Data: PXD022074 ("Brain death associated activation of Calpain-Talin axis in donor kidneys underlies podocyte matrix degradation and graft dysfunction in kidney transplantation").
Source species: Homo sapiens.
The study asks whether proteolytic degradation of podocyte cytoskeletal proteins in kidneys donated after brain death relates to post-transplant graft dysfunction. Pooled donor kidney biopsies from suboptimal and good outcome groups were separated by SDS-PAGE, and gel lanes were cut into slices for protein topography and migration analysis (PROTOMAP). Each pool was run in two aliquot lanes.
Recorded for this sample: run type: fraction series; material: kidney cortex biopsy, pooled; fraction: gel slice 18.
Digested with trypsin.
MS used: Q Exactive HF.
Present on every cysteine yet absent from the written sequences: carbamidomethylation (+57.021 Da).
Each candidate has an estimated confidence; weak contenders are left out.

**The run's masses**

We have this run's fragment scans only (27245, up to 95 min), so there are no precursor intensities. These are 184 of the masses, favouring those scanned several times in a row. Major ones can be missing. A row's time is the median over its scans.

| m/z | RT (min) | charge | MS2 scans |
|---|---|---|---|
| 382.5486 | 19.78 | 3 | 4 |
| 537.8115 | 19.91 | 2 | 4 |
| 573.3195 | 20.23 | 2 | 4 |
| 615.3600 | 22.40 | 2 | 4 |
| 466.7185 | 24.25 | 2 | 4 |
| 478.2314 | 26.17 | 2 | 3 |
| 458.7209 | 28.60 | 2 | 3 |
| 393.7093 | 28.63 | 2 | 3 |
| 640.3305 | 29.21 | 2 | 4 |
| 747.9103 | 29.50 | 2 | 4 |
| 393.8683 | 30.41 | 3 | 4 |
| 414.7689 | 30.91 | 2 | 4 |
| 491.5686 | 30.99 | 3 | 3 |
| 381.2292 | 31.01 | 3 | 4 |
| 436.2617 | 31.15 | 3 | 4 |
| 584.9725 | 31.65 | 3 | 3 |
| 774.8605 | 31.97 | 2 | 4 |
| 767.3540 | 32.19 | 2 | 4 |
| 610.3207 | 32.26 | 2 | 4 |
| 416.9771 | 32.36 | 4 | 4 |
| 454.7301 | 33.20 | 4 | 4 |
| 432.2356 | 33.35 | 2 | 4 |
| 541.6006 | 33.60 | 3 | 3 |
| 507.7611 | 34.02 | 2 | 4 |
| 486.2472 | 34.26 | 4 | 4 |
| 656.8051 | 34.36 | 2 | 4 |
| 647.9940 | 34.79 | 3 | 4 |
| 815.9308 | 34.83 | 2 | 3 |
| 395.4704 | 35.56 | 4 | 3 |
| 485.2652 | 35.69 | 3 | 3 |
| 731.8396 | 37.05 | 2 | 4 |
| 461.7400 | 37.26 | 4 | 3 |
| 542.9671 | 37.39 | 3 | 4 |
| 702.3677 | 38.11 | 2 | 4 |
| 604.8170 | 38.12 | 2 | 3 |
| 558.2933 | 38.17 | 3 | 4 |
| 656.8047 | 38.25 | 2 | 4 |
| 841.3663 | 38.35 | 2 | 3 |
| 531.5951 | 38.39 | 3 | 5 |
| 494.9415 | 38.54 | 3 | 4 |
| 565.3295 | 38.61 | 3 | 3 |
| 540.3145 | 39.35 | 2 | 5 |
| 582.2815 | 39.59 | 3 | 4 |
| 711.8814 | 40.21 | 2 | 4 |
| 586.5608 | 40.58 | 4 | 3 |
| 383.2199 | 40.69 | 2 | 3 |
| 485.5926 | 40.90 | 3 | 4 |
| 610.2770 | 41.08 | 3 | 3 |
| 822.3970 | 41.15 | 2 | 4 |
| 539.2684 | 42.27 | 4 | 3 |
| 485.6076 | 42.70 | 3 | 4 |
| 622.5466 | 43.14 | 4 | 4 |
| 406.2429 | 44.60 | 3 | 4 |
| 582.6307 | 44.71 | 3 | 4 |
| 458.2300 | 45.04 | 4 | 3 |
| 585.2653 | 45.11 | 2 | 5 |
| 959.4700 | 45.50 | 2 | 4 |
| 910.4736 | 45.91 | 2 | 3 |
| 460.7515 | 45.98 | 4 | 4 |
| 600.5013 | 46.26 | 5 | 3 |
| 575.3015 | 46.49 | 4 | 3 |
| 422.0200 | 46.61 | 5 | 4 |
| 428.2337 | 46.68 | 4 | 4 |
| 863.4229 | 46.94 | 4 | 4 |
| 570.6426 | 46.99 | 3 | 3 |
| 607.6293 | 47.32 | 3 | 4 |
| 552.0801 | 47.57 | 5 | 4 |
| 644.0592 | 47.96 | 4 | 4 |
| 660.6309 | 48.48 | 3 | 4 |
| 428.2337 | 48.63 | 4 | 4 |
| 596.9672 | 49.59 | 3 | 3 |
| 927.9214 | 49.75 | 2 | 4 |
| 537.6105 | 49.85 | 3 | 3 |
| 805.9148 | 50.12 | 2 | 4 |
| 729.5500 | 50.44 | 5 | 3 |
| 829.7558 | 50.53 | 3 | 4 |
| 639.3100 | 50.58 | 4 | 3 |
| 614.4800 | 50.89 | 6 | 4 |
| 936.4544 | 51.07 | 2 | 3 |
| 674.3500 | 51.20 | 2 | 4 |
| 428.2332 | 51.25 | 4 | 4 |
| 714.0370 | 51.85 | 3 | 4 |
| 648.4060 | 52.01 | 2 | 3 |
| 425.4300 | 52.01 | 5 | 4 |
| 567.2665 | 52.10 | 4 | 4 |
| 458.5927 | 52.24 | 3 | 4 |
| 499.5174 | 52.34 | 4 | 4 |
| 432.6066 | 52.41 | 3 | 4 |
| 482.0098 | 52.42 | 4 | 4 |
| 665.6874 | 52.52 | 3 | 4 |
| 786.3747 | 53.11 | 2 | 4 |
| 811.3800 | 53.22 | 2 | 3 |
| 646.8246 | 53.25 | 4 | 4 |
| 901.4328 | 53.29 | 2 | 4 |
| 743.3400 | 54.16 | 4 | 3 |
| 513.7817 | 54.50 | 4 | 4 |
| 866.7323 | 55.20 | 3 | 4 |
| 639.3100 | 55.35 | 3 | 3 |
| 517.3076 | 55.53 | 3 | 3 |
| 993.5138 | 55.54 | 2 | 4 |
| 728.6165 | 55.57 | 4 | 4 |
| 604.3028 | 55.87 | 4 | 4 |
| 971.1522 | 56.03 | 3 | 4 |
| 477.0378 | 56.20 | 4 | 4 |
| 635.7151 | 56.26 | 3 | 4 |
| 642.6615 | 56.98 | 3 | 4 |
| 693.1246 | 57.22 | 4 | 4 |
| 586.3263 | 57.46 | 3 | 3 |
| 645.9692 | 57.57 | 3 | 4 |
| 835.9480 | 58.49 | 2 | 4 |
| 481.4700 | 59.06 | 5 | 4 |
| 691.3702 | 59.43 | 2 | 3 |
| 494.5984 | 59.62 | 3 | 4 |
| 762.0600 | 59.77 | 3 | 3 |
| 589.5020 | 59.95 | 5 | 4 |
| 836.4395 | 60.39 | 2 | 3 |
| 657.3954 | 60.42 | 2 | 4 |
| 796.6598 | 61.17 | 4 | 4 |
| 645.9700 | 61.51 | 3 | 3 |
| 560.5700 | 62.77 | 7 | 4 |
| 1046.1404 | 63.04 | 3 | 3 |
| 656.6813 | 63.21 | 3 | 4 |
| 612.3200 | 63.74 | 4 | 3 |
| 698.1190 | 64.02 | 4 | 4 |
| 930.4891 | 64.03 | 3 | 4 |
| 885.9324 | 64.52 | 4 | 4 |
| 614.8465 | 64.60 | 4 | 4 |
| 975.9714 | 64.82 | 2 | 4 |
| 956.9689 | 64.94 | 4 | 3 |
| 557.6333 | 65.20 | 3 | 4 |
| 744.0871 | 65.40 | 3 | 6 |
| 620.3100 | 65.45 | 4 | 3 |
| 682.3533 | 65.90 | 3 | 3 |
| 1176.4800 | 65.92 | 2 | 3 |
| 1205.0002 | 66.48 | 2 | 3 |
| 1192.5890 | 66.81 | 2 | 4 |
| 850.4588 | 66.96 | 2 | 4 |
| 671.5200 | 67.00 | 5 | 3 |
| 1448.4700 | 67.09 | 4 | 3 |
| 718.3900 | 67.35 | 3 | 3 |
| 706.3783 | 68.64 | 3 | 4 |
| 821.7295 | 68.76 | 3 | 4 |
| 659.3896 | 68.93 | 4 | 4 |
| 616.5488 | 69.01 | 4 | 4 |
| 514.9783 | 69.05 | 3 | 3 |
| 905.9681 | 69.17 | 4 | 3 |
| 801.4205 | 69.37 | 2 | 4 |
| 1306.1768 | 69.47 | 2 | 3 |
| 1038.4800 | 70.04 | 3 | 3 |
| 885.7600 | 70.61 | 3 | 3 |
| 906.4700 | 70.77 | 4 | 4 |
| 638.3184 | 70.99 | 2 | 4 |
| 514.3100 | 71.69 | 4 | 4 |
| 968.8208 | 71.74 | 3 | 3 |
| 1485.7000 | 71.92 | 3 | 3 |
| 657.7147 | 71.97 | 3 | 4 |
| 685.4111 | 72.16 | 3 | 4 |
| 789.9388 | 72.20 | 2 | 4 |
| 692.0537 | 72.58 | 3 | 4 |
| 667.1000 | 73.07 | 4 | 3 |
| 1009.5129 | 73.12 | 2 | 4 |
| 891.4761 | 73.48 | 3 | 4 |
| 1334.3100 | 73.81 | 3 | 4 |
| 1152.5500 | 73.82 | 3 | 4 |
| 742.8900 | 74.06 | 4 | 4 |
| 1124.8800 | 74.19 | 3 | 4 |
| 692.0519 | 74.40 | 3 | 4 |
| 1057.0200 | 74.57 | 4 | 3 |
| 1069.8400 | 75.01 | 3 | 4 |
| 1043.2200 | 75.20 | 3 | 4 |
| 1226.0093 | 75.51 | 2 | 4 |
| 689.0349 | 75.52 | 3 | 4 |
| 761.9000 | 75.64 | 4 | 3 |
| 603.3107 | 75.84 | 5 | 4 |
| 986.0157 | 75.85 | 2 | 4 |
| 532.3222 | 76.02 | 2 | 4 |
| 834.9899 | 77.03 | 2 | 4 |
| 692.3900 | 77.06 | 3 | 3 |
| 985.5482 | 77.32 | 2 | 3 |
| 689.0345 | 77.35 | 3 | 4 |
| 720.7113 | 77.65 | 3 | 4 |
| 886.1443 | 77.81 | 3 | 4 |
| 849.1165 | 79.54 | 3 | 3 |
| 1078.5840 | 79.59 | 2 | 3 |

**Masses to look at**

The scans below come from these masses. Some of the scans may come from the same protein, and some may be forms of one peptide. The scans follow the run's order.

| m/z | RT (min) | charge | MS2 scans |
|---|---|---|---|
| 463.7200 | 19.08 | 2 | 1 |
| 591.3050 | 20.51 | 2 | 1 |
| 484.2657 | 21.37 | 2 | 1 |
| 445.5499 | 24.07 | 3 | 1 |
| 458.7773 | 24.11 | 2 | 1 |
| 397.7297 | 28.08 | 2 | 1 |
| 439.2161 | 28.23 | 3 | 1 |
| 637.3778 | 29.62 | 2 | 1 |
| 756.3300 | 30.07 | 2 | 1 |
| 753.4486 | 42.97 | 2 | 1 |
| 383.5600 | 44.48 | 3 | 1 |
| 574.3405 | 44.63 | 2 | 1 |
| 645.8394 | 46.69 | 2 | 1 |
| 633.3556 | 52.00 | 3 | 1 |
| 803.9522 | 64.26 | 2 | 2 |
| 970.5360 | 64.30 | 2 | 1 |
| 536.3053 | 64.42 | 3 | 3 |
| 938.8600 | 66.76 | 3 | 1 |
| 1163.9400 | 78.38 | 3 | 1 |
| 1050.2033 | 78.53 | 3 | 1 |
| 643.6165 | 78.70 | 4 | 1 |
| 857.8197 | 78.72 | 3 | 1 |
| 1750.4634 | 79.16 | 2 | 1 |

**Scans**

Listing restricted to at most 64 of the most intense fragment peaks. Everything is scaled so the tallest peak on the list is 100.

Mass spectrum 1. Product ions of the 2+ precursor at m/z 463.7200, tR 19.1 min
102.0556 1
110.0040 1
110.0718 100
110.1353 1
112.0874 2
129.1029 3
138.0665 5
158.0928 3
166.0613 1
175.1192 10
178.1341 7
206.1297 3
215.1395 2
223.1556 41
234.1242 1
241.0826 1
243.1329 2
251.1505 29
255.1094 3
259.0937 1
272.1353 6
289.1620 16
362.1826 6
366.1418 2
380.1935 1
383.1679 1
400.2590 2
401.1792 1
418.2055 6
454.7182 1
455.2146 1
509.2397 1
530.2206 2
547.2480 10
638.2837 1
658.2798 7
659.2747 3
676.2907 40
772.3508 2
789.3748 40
Best candidate: HLEEENR
Chance of being right: 0.99
Peaks accounted for: 102.06 = Imm-E; 110.07 = Imm-H; 112.09 = Imm-R-NH3; 158.09 = y1-NH3+; 175.12 = y1+; 215.14 = internal LE-CO; 223.16 = a2+; 241.08 = internal EE-H2O; 243.13 = internal LE; 251.15 = b2+; 259.09 = internal EE; 272.14 = y2-NH3+; 289.16 = y2+; 362.18 = b3-H2O+; 380.19 = b3+; 401.18 = y3-NH3+; 418.21 = y3+; 454.72 = precursor-H2O++; 509.24 = b4+; 530.22 = y4-NH3+; 547.25 = y4+; 638.28 = b5+; 658.28 = y5-H2O+; 676.29 = y5+; 772.35 = y6-NH3+; 789.37 = y6+

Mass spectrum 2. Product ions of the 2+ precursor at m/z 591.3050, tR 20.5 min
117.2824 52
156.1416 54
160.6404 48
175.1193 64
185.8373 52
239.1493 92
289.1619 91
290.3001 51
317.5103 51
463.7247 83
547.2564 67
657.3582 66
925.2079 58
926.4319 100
Compared with scan 1, this peptide measures about 255.17 Da heavier. The peaks in common include that scan's y1+, y2+ and y4+.
Best candidate: VRHLEEENR
Chance of being right: 0.99
Peaks accounted for: 175.12 = y1+; 239.15 = b2-NH3+; 289.16 = y2+; 463.72 = y7++; 547.26 = y4+; 926.43 = y7+

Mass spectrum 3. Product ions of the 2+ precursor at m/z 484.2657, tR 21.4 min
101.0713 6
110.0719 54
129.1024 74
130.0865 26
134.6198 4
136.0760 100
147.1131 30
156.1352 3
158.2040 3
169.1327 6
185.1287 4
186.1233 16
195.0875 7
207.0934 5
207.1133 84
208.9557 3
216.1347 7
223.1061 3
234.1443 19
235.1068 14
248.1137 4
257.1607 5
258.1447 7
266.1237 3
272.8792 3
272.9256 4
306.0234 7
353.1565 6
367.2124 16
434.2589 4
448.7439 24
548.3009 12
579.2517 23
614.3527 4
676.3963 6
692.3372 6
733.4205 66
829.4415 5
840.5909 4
Best candidate: AYGKNSLSK
Chance of being right: 0.99
Peaks accounted for: 129.10 = y1-H2O+; 130.09 = y1-NH3+; 136.08 = Imm-Y; 147.11 = y1+; 186.12 = internal GK; 207.11 = a2+; 216.13 = y2-H2O+; 234.14 = y2+; 235.11 = b2+; 367.21 = y7++; 434.26 = y4+; 448.74 = y8++; 548.30 = y5+; 676.40 = y6+; 733.42 = y7+
Further peaks fit a co-eluting peptide: HGASPELQK/2 at m/z 483.75, with 195.09 = b2+; 266.12 = b3+; 353.16 = b4+; 579.25 = b6+; 614.35 = y5+; 692.34 = b7+; 829.44 = y8+

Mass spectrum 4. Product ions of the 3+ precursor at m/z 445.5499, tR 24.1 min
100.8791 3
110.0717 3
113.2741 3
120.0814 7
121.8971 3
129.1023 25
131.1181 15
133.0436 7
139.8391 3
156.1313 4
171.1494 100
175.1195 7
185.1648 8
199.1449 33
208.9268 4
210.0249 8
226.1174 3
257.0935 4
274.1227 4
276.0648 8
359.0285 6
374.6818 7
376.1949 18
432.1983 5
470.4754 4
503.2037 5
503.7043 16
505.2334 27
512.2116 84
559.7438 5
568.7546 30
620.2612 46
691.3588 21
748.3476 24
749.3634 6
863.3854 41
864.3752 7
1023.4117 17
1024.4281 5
Best candidate: VVICDKDESGGR
Chance of being right: 0.99
Peaks accounted for: 133.04 = Imm-C(cam); 171.15 = a2+; 175.12 = y1+; 199.14 = b2+; 274.12 = internal IC; 276.06 = internal CD; 374.68 = y7++; 376.19 = y4+; 432.20 = y8++; 503.20 = y9-H2O++; 503.70 = y9-NH3++; 505.23 = y5+; 512.21 = y9++; 559.74 = y10-H2O++; 568.75 = y10++; 620.26 = y6+; 748.35 = y7+; 863.39 = y8+; 1023.41 = y9+

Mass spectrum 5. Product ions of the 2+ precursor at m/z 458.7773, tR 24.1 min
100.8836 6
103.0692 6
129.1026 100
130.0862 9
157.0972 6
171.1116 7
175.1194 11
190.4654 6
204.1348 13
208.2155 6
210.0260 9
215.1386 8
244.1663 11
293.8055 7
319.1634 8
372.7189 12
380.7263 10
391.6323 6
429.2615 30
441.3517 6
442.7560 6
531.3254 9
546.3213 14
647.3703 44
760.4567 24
Best candidate: GVITVKDGK
Chance of being right: 0.99
Peaks accounted for: 129.10 = a2+; 130.09 = y1-NH3+; 157.10 = b2+; 204.13 = y2+; 215.14 = internal IT; 319.16 = y3+; 380.73 = y7++; 546.32 = y5+; 647.37 = y6+; 760.46 = y7+

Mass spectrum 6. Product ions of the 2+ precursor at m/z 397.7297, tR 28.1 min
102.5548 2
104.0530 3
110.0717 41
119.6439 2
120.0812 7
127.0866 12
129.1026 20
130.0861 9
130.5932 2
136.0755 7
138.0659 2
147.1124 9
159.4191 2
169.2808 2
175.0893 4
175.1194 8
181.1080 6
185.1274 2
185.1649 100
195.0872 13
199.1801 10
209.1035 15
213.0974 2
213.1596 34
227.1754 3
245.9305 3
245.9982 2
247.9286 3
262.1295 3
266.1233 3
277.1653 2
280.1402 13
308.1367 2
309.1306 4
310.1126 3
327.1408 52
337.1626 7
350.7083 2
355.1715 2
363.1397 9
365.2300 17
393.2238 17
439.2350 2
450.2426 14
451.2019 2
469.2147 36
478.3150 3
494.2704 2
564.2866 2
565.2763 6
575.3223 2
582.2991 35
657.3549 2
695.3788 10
Best candidate: no reliable match

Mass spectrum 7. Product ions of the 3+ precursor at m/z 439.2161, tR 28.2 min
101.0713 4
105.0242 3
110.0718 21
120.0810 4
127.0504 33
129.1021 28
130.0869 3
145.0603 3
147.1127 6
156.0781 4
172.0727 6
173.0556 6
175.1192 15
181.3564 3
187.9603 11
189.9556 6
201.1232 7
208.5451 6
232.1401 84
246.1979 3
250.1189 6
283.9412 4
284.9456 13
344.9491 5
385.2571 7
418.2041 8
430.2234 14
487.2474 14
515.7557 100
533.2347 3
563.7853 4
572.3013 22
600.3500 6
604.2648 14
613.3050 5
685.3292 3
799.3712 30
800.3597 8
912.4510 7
Best candidate: GDLGNVRADADGR
Chance of being right: 0.99
Peaks accounted for: 145.06 = a2+; 172.07 = internal GN; 173.06 = b2+; 175.12 = y1+; 232.14 = y2+; 418.20 = y4+; 430.22 = y8++; 487.25 = y9++; 515.76 = y10++; 533.23 = y5+; 563.79 = y11-NH3++; 572.30 = y11++; 604.26 = y6+

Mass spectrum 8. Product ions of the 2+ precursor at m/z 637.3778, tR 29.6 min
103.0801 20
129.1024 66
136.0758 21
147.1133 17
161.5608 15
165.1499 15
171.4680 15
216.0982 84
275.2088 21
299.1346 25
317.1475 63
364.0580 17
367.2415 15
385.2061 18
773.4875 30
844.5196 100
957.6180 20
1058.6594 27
Best candidate: TNTLAAQSVIKK
Chance of being right: 0.99
Peaks accounted for: 129.10 = y1-H2O+; 147.11 = y1+; 216.10 = b2+; 275.21 = y2+; 299.13 = b3-H2O+; 317.15 = b3+; 773.49 = y7+; 844.52 = y8+; 957.62 = y9+; 1058.66 = y10+

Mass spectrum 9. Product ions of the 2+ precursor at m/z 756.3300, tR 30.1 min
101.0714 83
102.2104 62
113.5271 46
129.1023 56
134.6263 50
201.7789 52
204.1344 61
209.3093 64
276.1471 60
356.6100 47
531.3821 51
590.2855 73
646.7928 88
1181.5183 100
Best candidate: DSQGNCFIDRDGK
Chance of being right: 0.90
Peaks accounted for: 101.07 = Imm-Q; 129.10 = y1-H2O+; 204.13 = y2+; 590.29 = y5+; 646.79 = y11-NH3++; 1181.52 = y10+

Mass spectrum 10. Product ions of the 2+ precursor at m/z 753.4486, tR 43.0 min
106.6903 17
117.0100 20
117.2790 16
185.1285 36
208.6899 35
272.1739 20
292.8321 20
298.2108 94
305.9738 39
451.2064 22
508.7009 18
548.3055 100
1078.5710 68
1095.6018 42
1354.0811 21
Best candidate: LAIIPGGGGTQRLPR
Chance of being right: 0.90
Peaks accounted for: 185.13 = b2+; 272.17 = y2+; 298.21 = b3+; 548.31 = y11++; 1078.57 = y11-NH3+; 1095.60 = y11+

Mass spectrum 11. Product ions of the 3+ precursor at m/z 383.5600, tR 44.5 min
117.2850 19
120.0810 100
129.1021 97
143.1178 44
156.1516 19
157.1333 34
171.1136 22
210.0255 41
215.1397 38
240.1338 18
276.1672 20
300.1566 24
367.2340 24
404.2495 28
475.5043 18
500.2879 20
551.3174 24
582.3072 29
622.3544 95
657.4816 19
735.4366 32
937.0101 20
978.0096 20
Best candidate: LEGLLAFKEK as its M+1 isotope
Chance of being right: 0.99
Peaks accounted for: 120.08 = Imm-F; 129.10 = y1-H2O+; 143.12 = internal GL-CO; 171.11 = internal GL; 215.14 = a2+; 300.16 = b3+; 404.25 = y3+; 551.32 = y4+; 622.35 = y5+; 735.44 = y6+

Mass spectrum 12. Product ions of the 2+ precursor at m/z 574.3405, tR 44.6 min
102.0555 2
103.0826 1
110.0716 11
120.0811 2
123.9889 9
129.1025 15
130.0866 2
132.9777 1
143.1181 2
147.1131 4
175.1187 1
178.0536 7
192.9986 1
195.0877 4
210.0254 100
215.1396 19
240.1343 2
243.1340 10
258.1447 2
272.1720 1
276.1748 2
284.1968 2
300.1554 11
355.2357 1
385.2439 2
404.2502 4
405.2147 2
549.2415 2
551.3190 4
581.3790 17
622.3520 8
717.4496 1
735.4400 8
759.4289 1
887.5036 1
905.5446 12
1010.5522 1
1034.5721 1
Best candidate: LEGLLAFKEK
Chance of being right: 0.99
Peaks accounted for: 102.06 = Imm-E; 120.08 = Imm-F; 129.10 = y1-H2O+; 130.09 = y1-NH3+; 147.11 = y1+; 215.14 = a2+; 243.13 = b2+; 258.14 = y2-H2O+; 284.20 = internal GLL; 300.16 = b3+; 355.24 = internal GLLA; 404.25 = y3+; 405.21 = internal FKE; 551.32 = y4+; 622.35 = y5+; 735.44 = y6+; 905.54 = y8+

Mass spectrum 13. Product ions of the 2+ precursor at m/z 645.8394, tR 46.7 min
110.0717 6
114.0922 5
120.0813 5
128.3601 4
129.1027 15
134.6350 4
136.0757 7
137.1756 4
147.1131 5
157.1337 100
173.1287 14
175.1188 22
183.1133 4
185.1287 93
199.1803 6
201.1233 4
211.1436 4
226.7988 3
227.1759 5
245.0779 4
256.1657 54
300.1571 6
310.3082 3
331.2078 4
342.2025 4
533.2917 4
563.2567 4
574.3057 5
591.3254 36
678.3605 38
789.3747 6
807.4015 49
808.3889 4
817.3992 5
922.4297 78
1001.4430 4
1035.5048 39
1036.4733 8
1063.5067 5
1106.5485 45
Best candidate: ALALDESPYGVR
Chance of being right: 0.99
Peaks accounted for: 136.08 = Imm-Y; 157.13 = a2+; 175.12 = y1+; 185.13 = b2+; 245.08 = internal DE; 256.17 = b3+; 300.16 = internal ALD; 331.21 = y3+; 591.33 = y5+; 678.36 = y6+; 807.40 = y7+; 922.43 = y8+; 1035.50 = y9+; 1106.55 = y10+

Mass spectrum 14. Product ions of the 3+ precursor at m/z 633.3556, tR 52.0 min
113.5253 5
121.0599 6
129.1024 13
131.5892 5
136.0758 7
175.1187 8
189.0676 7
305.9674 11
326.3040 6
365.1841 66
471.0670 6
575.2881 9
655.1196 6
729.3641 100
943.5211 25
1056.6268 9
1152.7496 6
Best candidate: MGLVETKLAIIPGGGGTQR
Chance of being right: 0.90
Peaks accounted for: 175.12 = y1+; 189.07 = b2+; 365.18 = y8++; 575.29 = y6+; 729.36 = y8+; 943.52 = b9+; 1056.63 = b10+

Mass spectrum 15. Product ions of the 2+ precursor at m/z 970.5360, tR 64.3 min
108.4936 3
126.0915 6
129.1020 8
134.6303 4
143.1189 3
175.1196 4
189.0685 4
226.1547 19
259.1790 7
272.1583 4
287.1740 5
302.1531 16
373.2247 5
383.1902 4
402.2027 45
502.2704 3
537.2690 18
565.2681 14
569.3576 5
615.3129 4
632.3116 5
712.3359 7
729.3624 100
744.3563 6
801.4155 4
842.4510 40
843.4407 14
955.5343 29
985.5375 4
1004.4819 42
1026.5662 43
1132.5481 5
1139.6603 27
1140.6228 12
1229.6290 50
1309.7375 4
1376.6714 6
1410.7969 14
Compared with scan 14, this peptide measures about 42.01 Da heavier. The peaks in common include scan 14's b2+, y1+ and y8+. Moved by the same mass: that scan's b9+ to 985.54.
Best candidate: MGLVETK[Acetyl]LAIIPGGGGTQR
Chance of being right: 0.90
Peaks accounted for: 126.09 = Imm-K(ac)-NH3; 143.12 = Imm-K(ac); 175.12 = y1+; 189.07 = b2+; 272.16 = internal TK[Acetyl]; 302.15 = b3+; 632.31 = y7+; 712.34 = y8-NH3+; 729.36 = y8+; 801.42 = b7+; 842.45 = y9+; 955.53 = y10+; 985.54 = b9+; 1026.57 = y11+; 1139.66 = y12+; 1309.74 = y13+; 1410.80 = y14+

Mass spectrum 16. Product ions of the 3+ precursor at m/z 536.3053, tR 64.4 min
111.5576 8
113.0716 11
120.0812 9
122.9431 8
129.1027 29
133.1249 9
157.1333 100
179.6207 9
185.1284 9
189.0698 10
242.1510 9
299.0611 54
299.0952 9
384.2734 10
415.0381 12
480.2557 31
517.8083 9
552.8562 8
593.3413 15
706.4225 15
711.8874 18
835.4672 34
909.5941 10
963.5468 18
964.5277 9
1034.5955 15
Best candidate: AIGMSLAKELIFSAR
Chance of being right: 0.99
Peaks accounted for: 120.08 = Imm-F; 157.13 = a2+; 185.13 = b2+; 189.07 = internal GM; 242.15 = b3+; 480.26 = y4+; 517.81 = y9++; 593.34 = y5+; 706.42 = y6+; 711.89 = y13++; 835.47 = y7+; 963.55 = y8+; 1034.60 = y9+

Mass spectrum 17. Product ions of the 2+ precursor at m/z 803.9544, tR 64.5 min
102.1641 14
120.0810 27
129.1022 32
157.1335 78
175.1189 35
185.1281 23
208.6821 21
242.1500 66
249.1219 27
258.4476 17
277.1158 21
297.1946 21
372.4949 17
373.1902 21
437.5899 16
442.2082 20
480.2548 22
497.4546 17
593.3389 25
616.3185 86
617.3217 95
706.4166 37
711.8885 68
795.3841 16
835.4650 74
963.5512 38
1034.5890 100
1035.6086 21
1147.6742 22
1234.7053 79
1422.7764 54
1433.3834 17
Same neutral mass as scan 16, in a different charge state and at about the same time. Recurring here: scan 16's b3+, y4+, y5+, y6+, y7+, y8+, y9+ and y13++.
Best candidate: AIGMSLAKELIFSAR
Chance of being right: 0.99
Peaks accounted for: 120.08 = Imm-F; 157.13 = a2+; 175.12 = y1+; 185.13 = b2+; 242.15 = b3+; 373.19 = b4+; 442.21 = b5-H2O+; 480.25 = y4+; 593.34 = y5+; 706.42 = y6+; 711.89 = y13++; 835.47 = y7+; 963.55 = y8+; 1034.59 = y9+; 1147.67 = y10+; 1234.71 = y11+; 1422.78 = y13+

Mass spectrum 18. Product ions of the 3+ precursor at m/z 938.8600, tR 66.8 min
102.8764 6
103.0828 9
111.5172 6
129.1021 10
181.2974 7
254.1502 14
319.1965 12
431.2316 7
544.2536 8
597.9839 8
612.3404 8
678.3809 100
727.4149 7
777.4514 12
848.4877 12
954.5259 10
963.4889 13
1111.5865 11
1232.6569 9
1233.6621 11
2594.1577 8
Best candidate: KSQGNVINISSLVGAIGQAQAVPYVATK as its M+1 isotope
Chance of being right: 0.85
Runners-up: something else (0.15)
Peaks accounted for: 129.10 = y1-H2O+; 319.20 = y3+; 431.23 = internal AVPY; 612.34 = b12-H2O++; 678.38 = y6+; 727.41 = b7+; 777.45 = y7+; 848.49 = y8+; 954.53 = b9+; 1111.59 = b11-NH3+; 1232.66 = y12+; 1233.66 = y12+ M+1

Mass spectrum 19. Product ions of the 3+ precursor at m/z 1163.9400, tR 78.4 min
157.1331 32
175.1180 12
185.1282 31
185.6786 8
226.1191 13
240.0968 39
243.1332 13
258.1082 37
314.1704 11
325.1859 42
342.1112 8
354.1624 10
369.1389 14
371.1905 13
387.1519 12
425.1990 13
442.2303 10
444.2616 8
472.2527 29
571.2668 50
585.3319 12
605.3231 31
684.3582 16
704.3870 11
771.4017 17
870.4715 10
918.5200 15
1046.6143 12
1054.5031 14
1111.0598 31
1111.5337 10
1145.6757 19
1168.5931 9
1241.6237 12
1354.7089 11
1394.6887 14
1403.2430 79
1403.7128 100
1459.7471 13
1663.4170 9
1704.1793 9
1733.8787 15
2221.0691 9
Best candidate: ALEQELPGAVFILCDVTQEDDVKTLVSETIR as its M+1 isotope
Chance of being right: 0.99
Peaks accounted for: 157.13 = a2+; 175.12 = y1+; 185.13 = b2+; 226.12 = internal PGA; 240.10 = internal EQ-H2O; 243.13 = internal LE; 258.11 = internal EQ; 314.17 = b3+; 325.19 = internal PGAV; 369.14 = internal EQE-H2O; 371.19 = internal LEQ; 387.15 = internal EQE; 425.20 = b4-NH3+; 442.23 = b4+; 472.25 = internal PGAVF; 571.27 = b5+; 585.33 = internal PGAVFI; 605.32 = y5+; 684.36 = b6+; 704.39 = y6+; 918.52 = y8+; 1046.61 = y9+; 1054.50 = y18++; 1111.06 = y19++; 1145.68 = y10+; 1354.71 = y24++; 1394.69 = y25-NH3++; 1403.24 = y25++; 1459.75 = y26++; 1733.88 = y15+; 2221.07 = y19+

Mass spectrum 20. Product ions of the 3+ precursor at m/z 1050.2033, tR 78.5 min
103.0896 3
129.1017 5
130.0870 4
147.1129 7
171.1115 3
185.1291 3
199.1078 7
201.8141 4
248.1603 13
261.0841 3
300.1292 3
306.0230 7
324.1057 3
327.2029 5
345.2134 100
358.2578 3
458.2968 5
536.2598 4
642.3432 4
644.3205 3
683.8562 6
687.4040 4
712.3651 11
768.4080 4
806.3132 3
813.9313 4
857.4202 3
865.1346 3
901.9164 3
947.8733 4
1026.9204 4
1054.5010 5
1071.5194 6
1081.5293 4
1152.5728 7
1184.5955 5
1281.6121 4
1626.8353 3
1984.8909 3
Best candidate: LAINQGMEVDLVTGLAIEEACYAQTIPTK
Chance of being right: 0.90
Peaks accounted for: 129.10 = y1-H2O+; 130.09 = y1-NH3+; 147.11 = y1+; 171.11 = internal GL; 185.13 = b2+; 199.11 = internal PT; 248.16 = y2+; 300.13 = internal NQG; 327.20 = y3-H2O+; 345.21 = y3+; 458.30 = y4+; 687.40 = y6+; 857.42 = b8+; 1071.52 = b10+; 1081.53 = y9+; 1152.57 = y10+; 1184.60 = b11+; 1281.61 = y11+

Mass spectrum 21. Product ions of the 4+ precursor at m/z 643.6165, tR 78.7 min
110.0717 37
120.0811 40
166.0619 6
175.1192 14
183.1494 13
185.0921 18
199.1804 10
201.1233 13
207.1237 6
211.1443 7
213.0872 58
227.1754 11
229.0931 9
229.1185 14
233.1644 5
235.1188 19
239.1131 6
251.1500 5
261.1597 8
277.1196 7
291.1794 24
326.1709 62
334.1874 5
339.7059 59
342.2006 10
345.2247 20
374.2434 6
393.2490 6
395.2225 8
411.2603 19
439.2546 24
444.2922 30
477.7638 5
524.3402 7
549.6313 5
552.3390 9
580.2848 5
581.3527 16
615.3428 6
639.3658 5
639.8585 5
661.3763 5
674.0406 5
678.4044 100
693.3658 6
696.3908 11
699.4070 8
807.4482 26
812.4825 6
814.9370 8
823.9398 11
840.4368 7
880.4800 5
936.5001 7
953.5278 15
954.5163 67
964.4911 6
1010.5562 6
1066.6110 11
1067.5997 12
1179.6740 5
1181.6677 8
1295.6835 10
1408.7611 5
Best candidate: LPDLIIFLHTLNNIFEPHVAVR
Chance of being right: 0.99
Peaks accounted for: 110.07 = Imm-H; 120.08 = Imm-F; 175.12 = y1+; 183.15 = a2+; 185.09 = internal PD-CO; 199.18 = internal LI-CO; 201.12 = internal DL-CO; 207.12 = internal PH-CO; 211.14 = b2+; 213.09 = internal PD; 227.18 = internal LI; 229.09 = internal NN; 229.12 = internal DL; 233.16 = internal IF-CO; 235.12 = internal PH; 239.11 = internal HT; 251.15 = internal LH; 261.16 = internal IF; 277.12 = internal FE; 291.18 = y5++; 326.17 = b3+; 334.19 = internal PHV; 339.71 = y6++; 342.20 = internal DLI; 345.22 = y3+; 374.24 = internal IIF; 395.22 = y7-H2O++; 411.26 = a4+; 439.25 = b4+; 444.29 = y4+; 477.76 = y8++; 524.34 = a5+; 549.63 = y14+++; 552.34 = b5+; 581.35 = y5+; 615.34 = y21++++; 639.37 = precursor-NH3++++; 661.38 = y6-NH3+; 674.04 = y17+++; 678.40 = y6+; 699.41 = internal PDLIIF; 807.45 = y7+; 814.94 = y14-H2O++; 823.94 = y14++; 880.48 = y15++; 936.50 = y8-H2O+; 954.52 = y8+; 1010.56 = y17++; 1067.60 = y9+; 1295.68 = y11+; 1408.76 = y12+

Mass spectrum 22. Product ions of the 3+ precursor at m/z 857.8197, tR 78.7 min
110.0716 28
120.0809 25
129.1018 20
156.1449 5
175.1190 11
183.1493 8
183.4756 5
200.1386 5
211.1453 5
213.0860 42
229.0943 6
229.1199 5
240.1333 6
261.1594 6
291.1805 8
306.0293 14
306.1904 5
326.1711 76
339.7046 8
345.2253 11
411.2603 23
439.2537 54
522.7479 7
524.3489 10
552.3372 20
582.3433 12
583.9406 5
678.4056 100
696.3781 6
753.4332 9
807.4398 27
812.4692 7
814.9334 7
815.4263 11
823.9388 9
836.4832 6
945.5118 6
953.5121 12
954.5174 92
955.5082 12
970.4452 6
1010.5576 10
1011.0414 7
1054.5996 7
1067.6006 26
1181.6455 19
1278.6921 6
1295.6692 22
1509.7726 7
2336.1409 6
The same neutral mass as scan 21, at another charge and at about the same time. Recurring here: scan 21's y6+, y6++, y7+, y8+, y9+, y11+, y14++ and y17++.
Best candidate: LPDLIIFLHTLNNIFEPHVAVR
Chance of being right: 0.99
Peaks accounted for: 110.07 = Imm-H; 120.08 = Imm-F; 175.12 = y1+; 183.15 = a2+; 211.15 = b2+; 213.09 = internal PD; 229.09 = internal NN; 229.12 = internal DL; 261.16 = internal IF; 291.18 = y5++; 326.17 = b3+; 339.70 = y6++; 345.23 = y3+; 411.26 = a4+; 439.25 = b4+; 552.34 = b5+; 582.34 = b10++; 678.41 = y6+; 696.38 = y12-NH3++; 807.44 = y7+; 814.93 = y14-H2O++; 815.43 = y14-NH3++; 823.94 = y14++; 945.51 = y16-NH3++; 954.52 = y8+; 1010.56 = y17++; 1067.60 = y9+; 1181.65 = y10+; 1295.67 = y11+

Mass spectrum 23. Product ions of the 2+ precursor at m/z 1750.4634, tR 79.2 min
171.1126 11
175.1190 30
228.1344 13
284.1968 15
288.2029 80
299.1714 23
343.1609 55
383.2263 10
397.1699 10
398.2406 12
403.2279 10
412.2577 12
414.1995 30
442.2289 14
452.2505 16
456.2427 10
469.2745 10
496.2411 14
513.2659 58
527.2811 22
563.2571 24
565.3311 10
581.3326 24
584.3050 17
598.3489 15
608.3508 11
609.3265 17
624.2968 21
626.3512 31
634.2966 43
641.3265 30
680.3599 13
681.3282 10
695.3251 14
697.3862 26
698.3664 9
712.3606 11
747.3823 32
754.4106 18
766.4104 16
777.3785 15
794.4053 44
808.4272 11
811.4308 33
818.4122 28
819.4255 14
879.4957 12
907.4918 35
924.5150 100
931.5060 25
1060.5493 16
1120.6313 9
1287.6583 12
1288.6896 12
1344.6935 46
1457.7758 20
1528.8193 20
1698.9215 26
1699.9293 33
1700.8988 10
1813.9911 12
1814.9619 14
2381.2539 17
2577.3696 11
Best candidate: AVINDIANLPVPTIAAIDGLALGGGLELALACDIR
Chance of being right: 0.99
Peaks accounted for: 171.11 = b2+; 175.12 = y1+; 228.13 = internal IN; 284.20 = b3+; 288.20 = y2+; 299.17 = internal IAN; 343.16 = internal IND; 383.23 = internal PTIA; 398.24 = b4+; 403.23 = y3+; 412.26 = internal IANL; 414.20 = internal NDIA; 442.23 = internal VIND; 456.24 = internal INDI; 496.24 = b5-NH3+; 513.27 = b5+; 563.26 = y4+; 609.33 = b6-NH3+; 626.35 = b6+; 634.30 = y5+; 680.36 = b7-NH3+; 697.39 = b7+; 747.38 = y6+; 794.41 = b8-NH3+; 811.43 = b8+; 818.41 = y7+; 924.52 = b9+; 931.51 = y8+; 1060.55 = y9+; 1120.63 = b11+; 1344.69 = y13+; 1457.78 = y14+; 1528.82 = y15+; 1698.92 = y17+; 1699.93 = y17+ M+1

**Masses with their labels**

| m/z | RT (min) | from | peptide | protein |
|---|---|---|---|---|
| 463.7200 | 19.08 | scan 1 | HLEEENR | AUH |
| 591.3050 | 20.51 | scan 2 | VRHLEEENR | AUH |
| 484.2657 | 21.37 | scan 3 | AYGKNSLSK | AUH |
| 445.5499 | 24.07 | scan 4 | VVICDKDESGGR | HSD17B14 |
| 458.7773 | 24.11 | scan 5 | GVITVKDGK | HSPD1 |
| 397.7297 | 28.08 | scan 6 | unassigned | - |
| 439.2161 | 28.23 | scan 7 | GDLGNVRADADGR | CCS |
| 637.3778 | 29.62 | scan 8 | TNTLAAQSVIKK | USE1 |
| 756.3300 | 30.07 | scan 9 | DSQGNCFIDRDGK | KCTD21 |
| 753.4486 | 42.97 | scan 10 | LAIIPGGGGTQRLPR | AUH |
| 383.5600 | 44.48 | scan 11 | LEGLLAFKEK as its M+1 isotope | AUH |
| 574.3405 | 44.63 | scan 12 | LEGLLAFKEK | AUH |
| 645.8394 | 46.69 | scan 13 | ALALDESPYGVR | HSD17B14 |
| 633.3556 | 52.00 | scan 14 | MGLVETKLAIIPGGGGTQR | AUH |
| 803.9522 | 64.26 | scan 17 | AIGMSLAKELIFSAR | AUH |
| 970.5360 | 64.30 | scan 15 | MGLVETK[Acetyl]LAIIPGGGGTQR | AUH |
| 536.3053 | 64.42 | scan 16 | AIGMSLAKELIFSAR | AUH |
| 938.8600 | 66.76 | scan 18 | KSQGNVINISSLVGAIGQAQAVPYVATK as its M+1 isotope | HSD17B14 |
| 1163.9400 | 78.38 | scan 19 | ALEQELPGAVFILCDVTQEDDVKTLVSETIR as its M+1 isotope | HSD17B14 |
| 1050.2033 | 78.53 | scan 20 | LAINQGMEVDLVTGLAIEEACYAQTIPTK | AUH |
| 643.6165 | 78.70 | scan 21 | LPDLIIFLHTLNNIFEPHVAVR | MRPS2 |
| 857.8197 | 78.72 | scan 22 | LPDLIIFLHTLNNIFEPHVAVR | MRPS2 |
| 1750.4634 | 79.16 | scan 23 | AVINDIANLPVPTIAAIDGLALGGGLELALACDIR | AUH |

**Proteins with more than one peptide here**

- Scans 1, 2, 3, 10, 11, 12, 14, 15, 16, 17, 20 and 23: 9 peptides of Methylglutaconyl-CoA hydratase, mitochondrial (AUH, Q13825). These scans cover residues 79-87, 97-105, 163-197, 205-241, 291-319 and 322-331 of its 339 residues.
- Scans 4, 13, 18 and 19: 4 peptides of L-fucose dehydrogenase (HSD17B14, Q9BPX1). These scans cover residues 36-78, 131-158 and 167-178 of its 270 residues.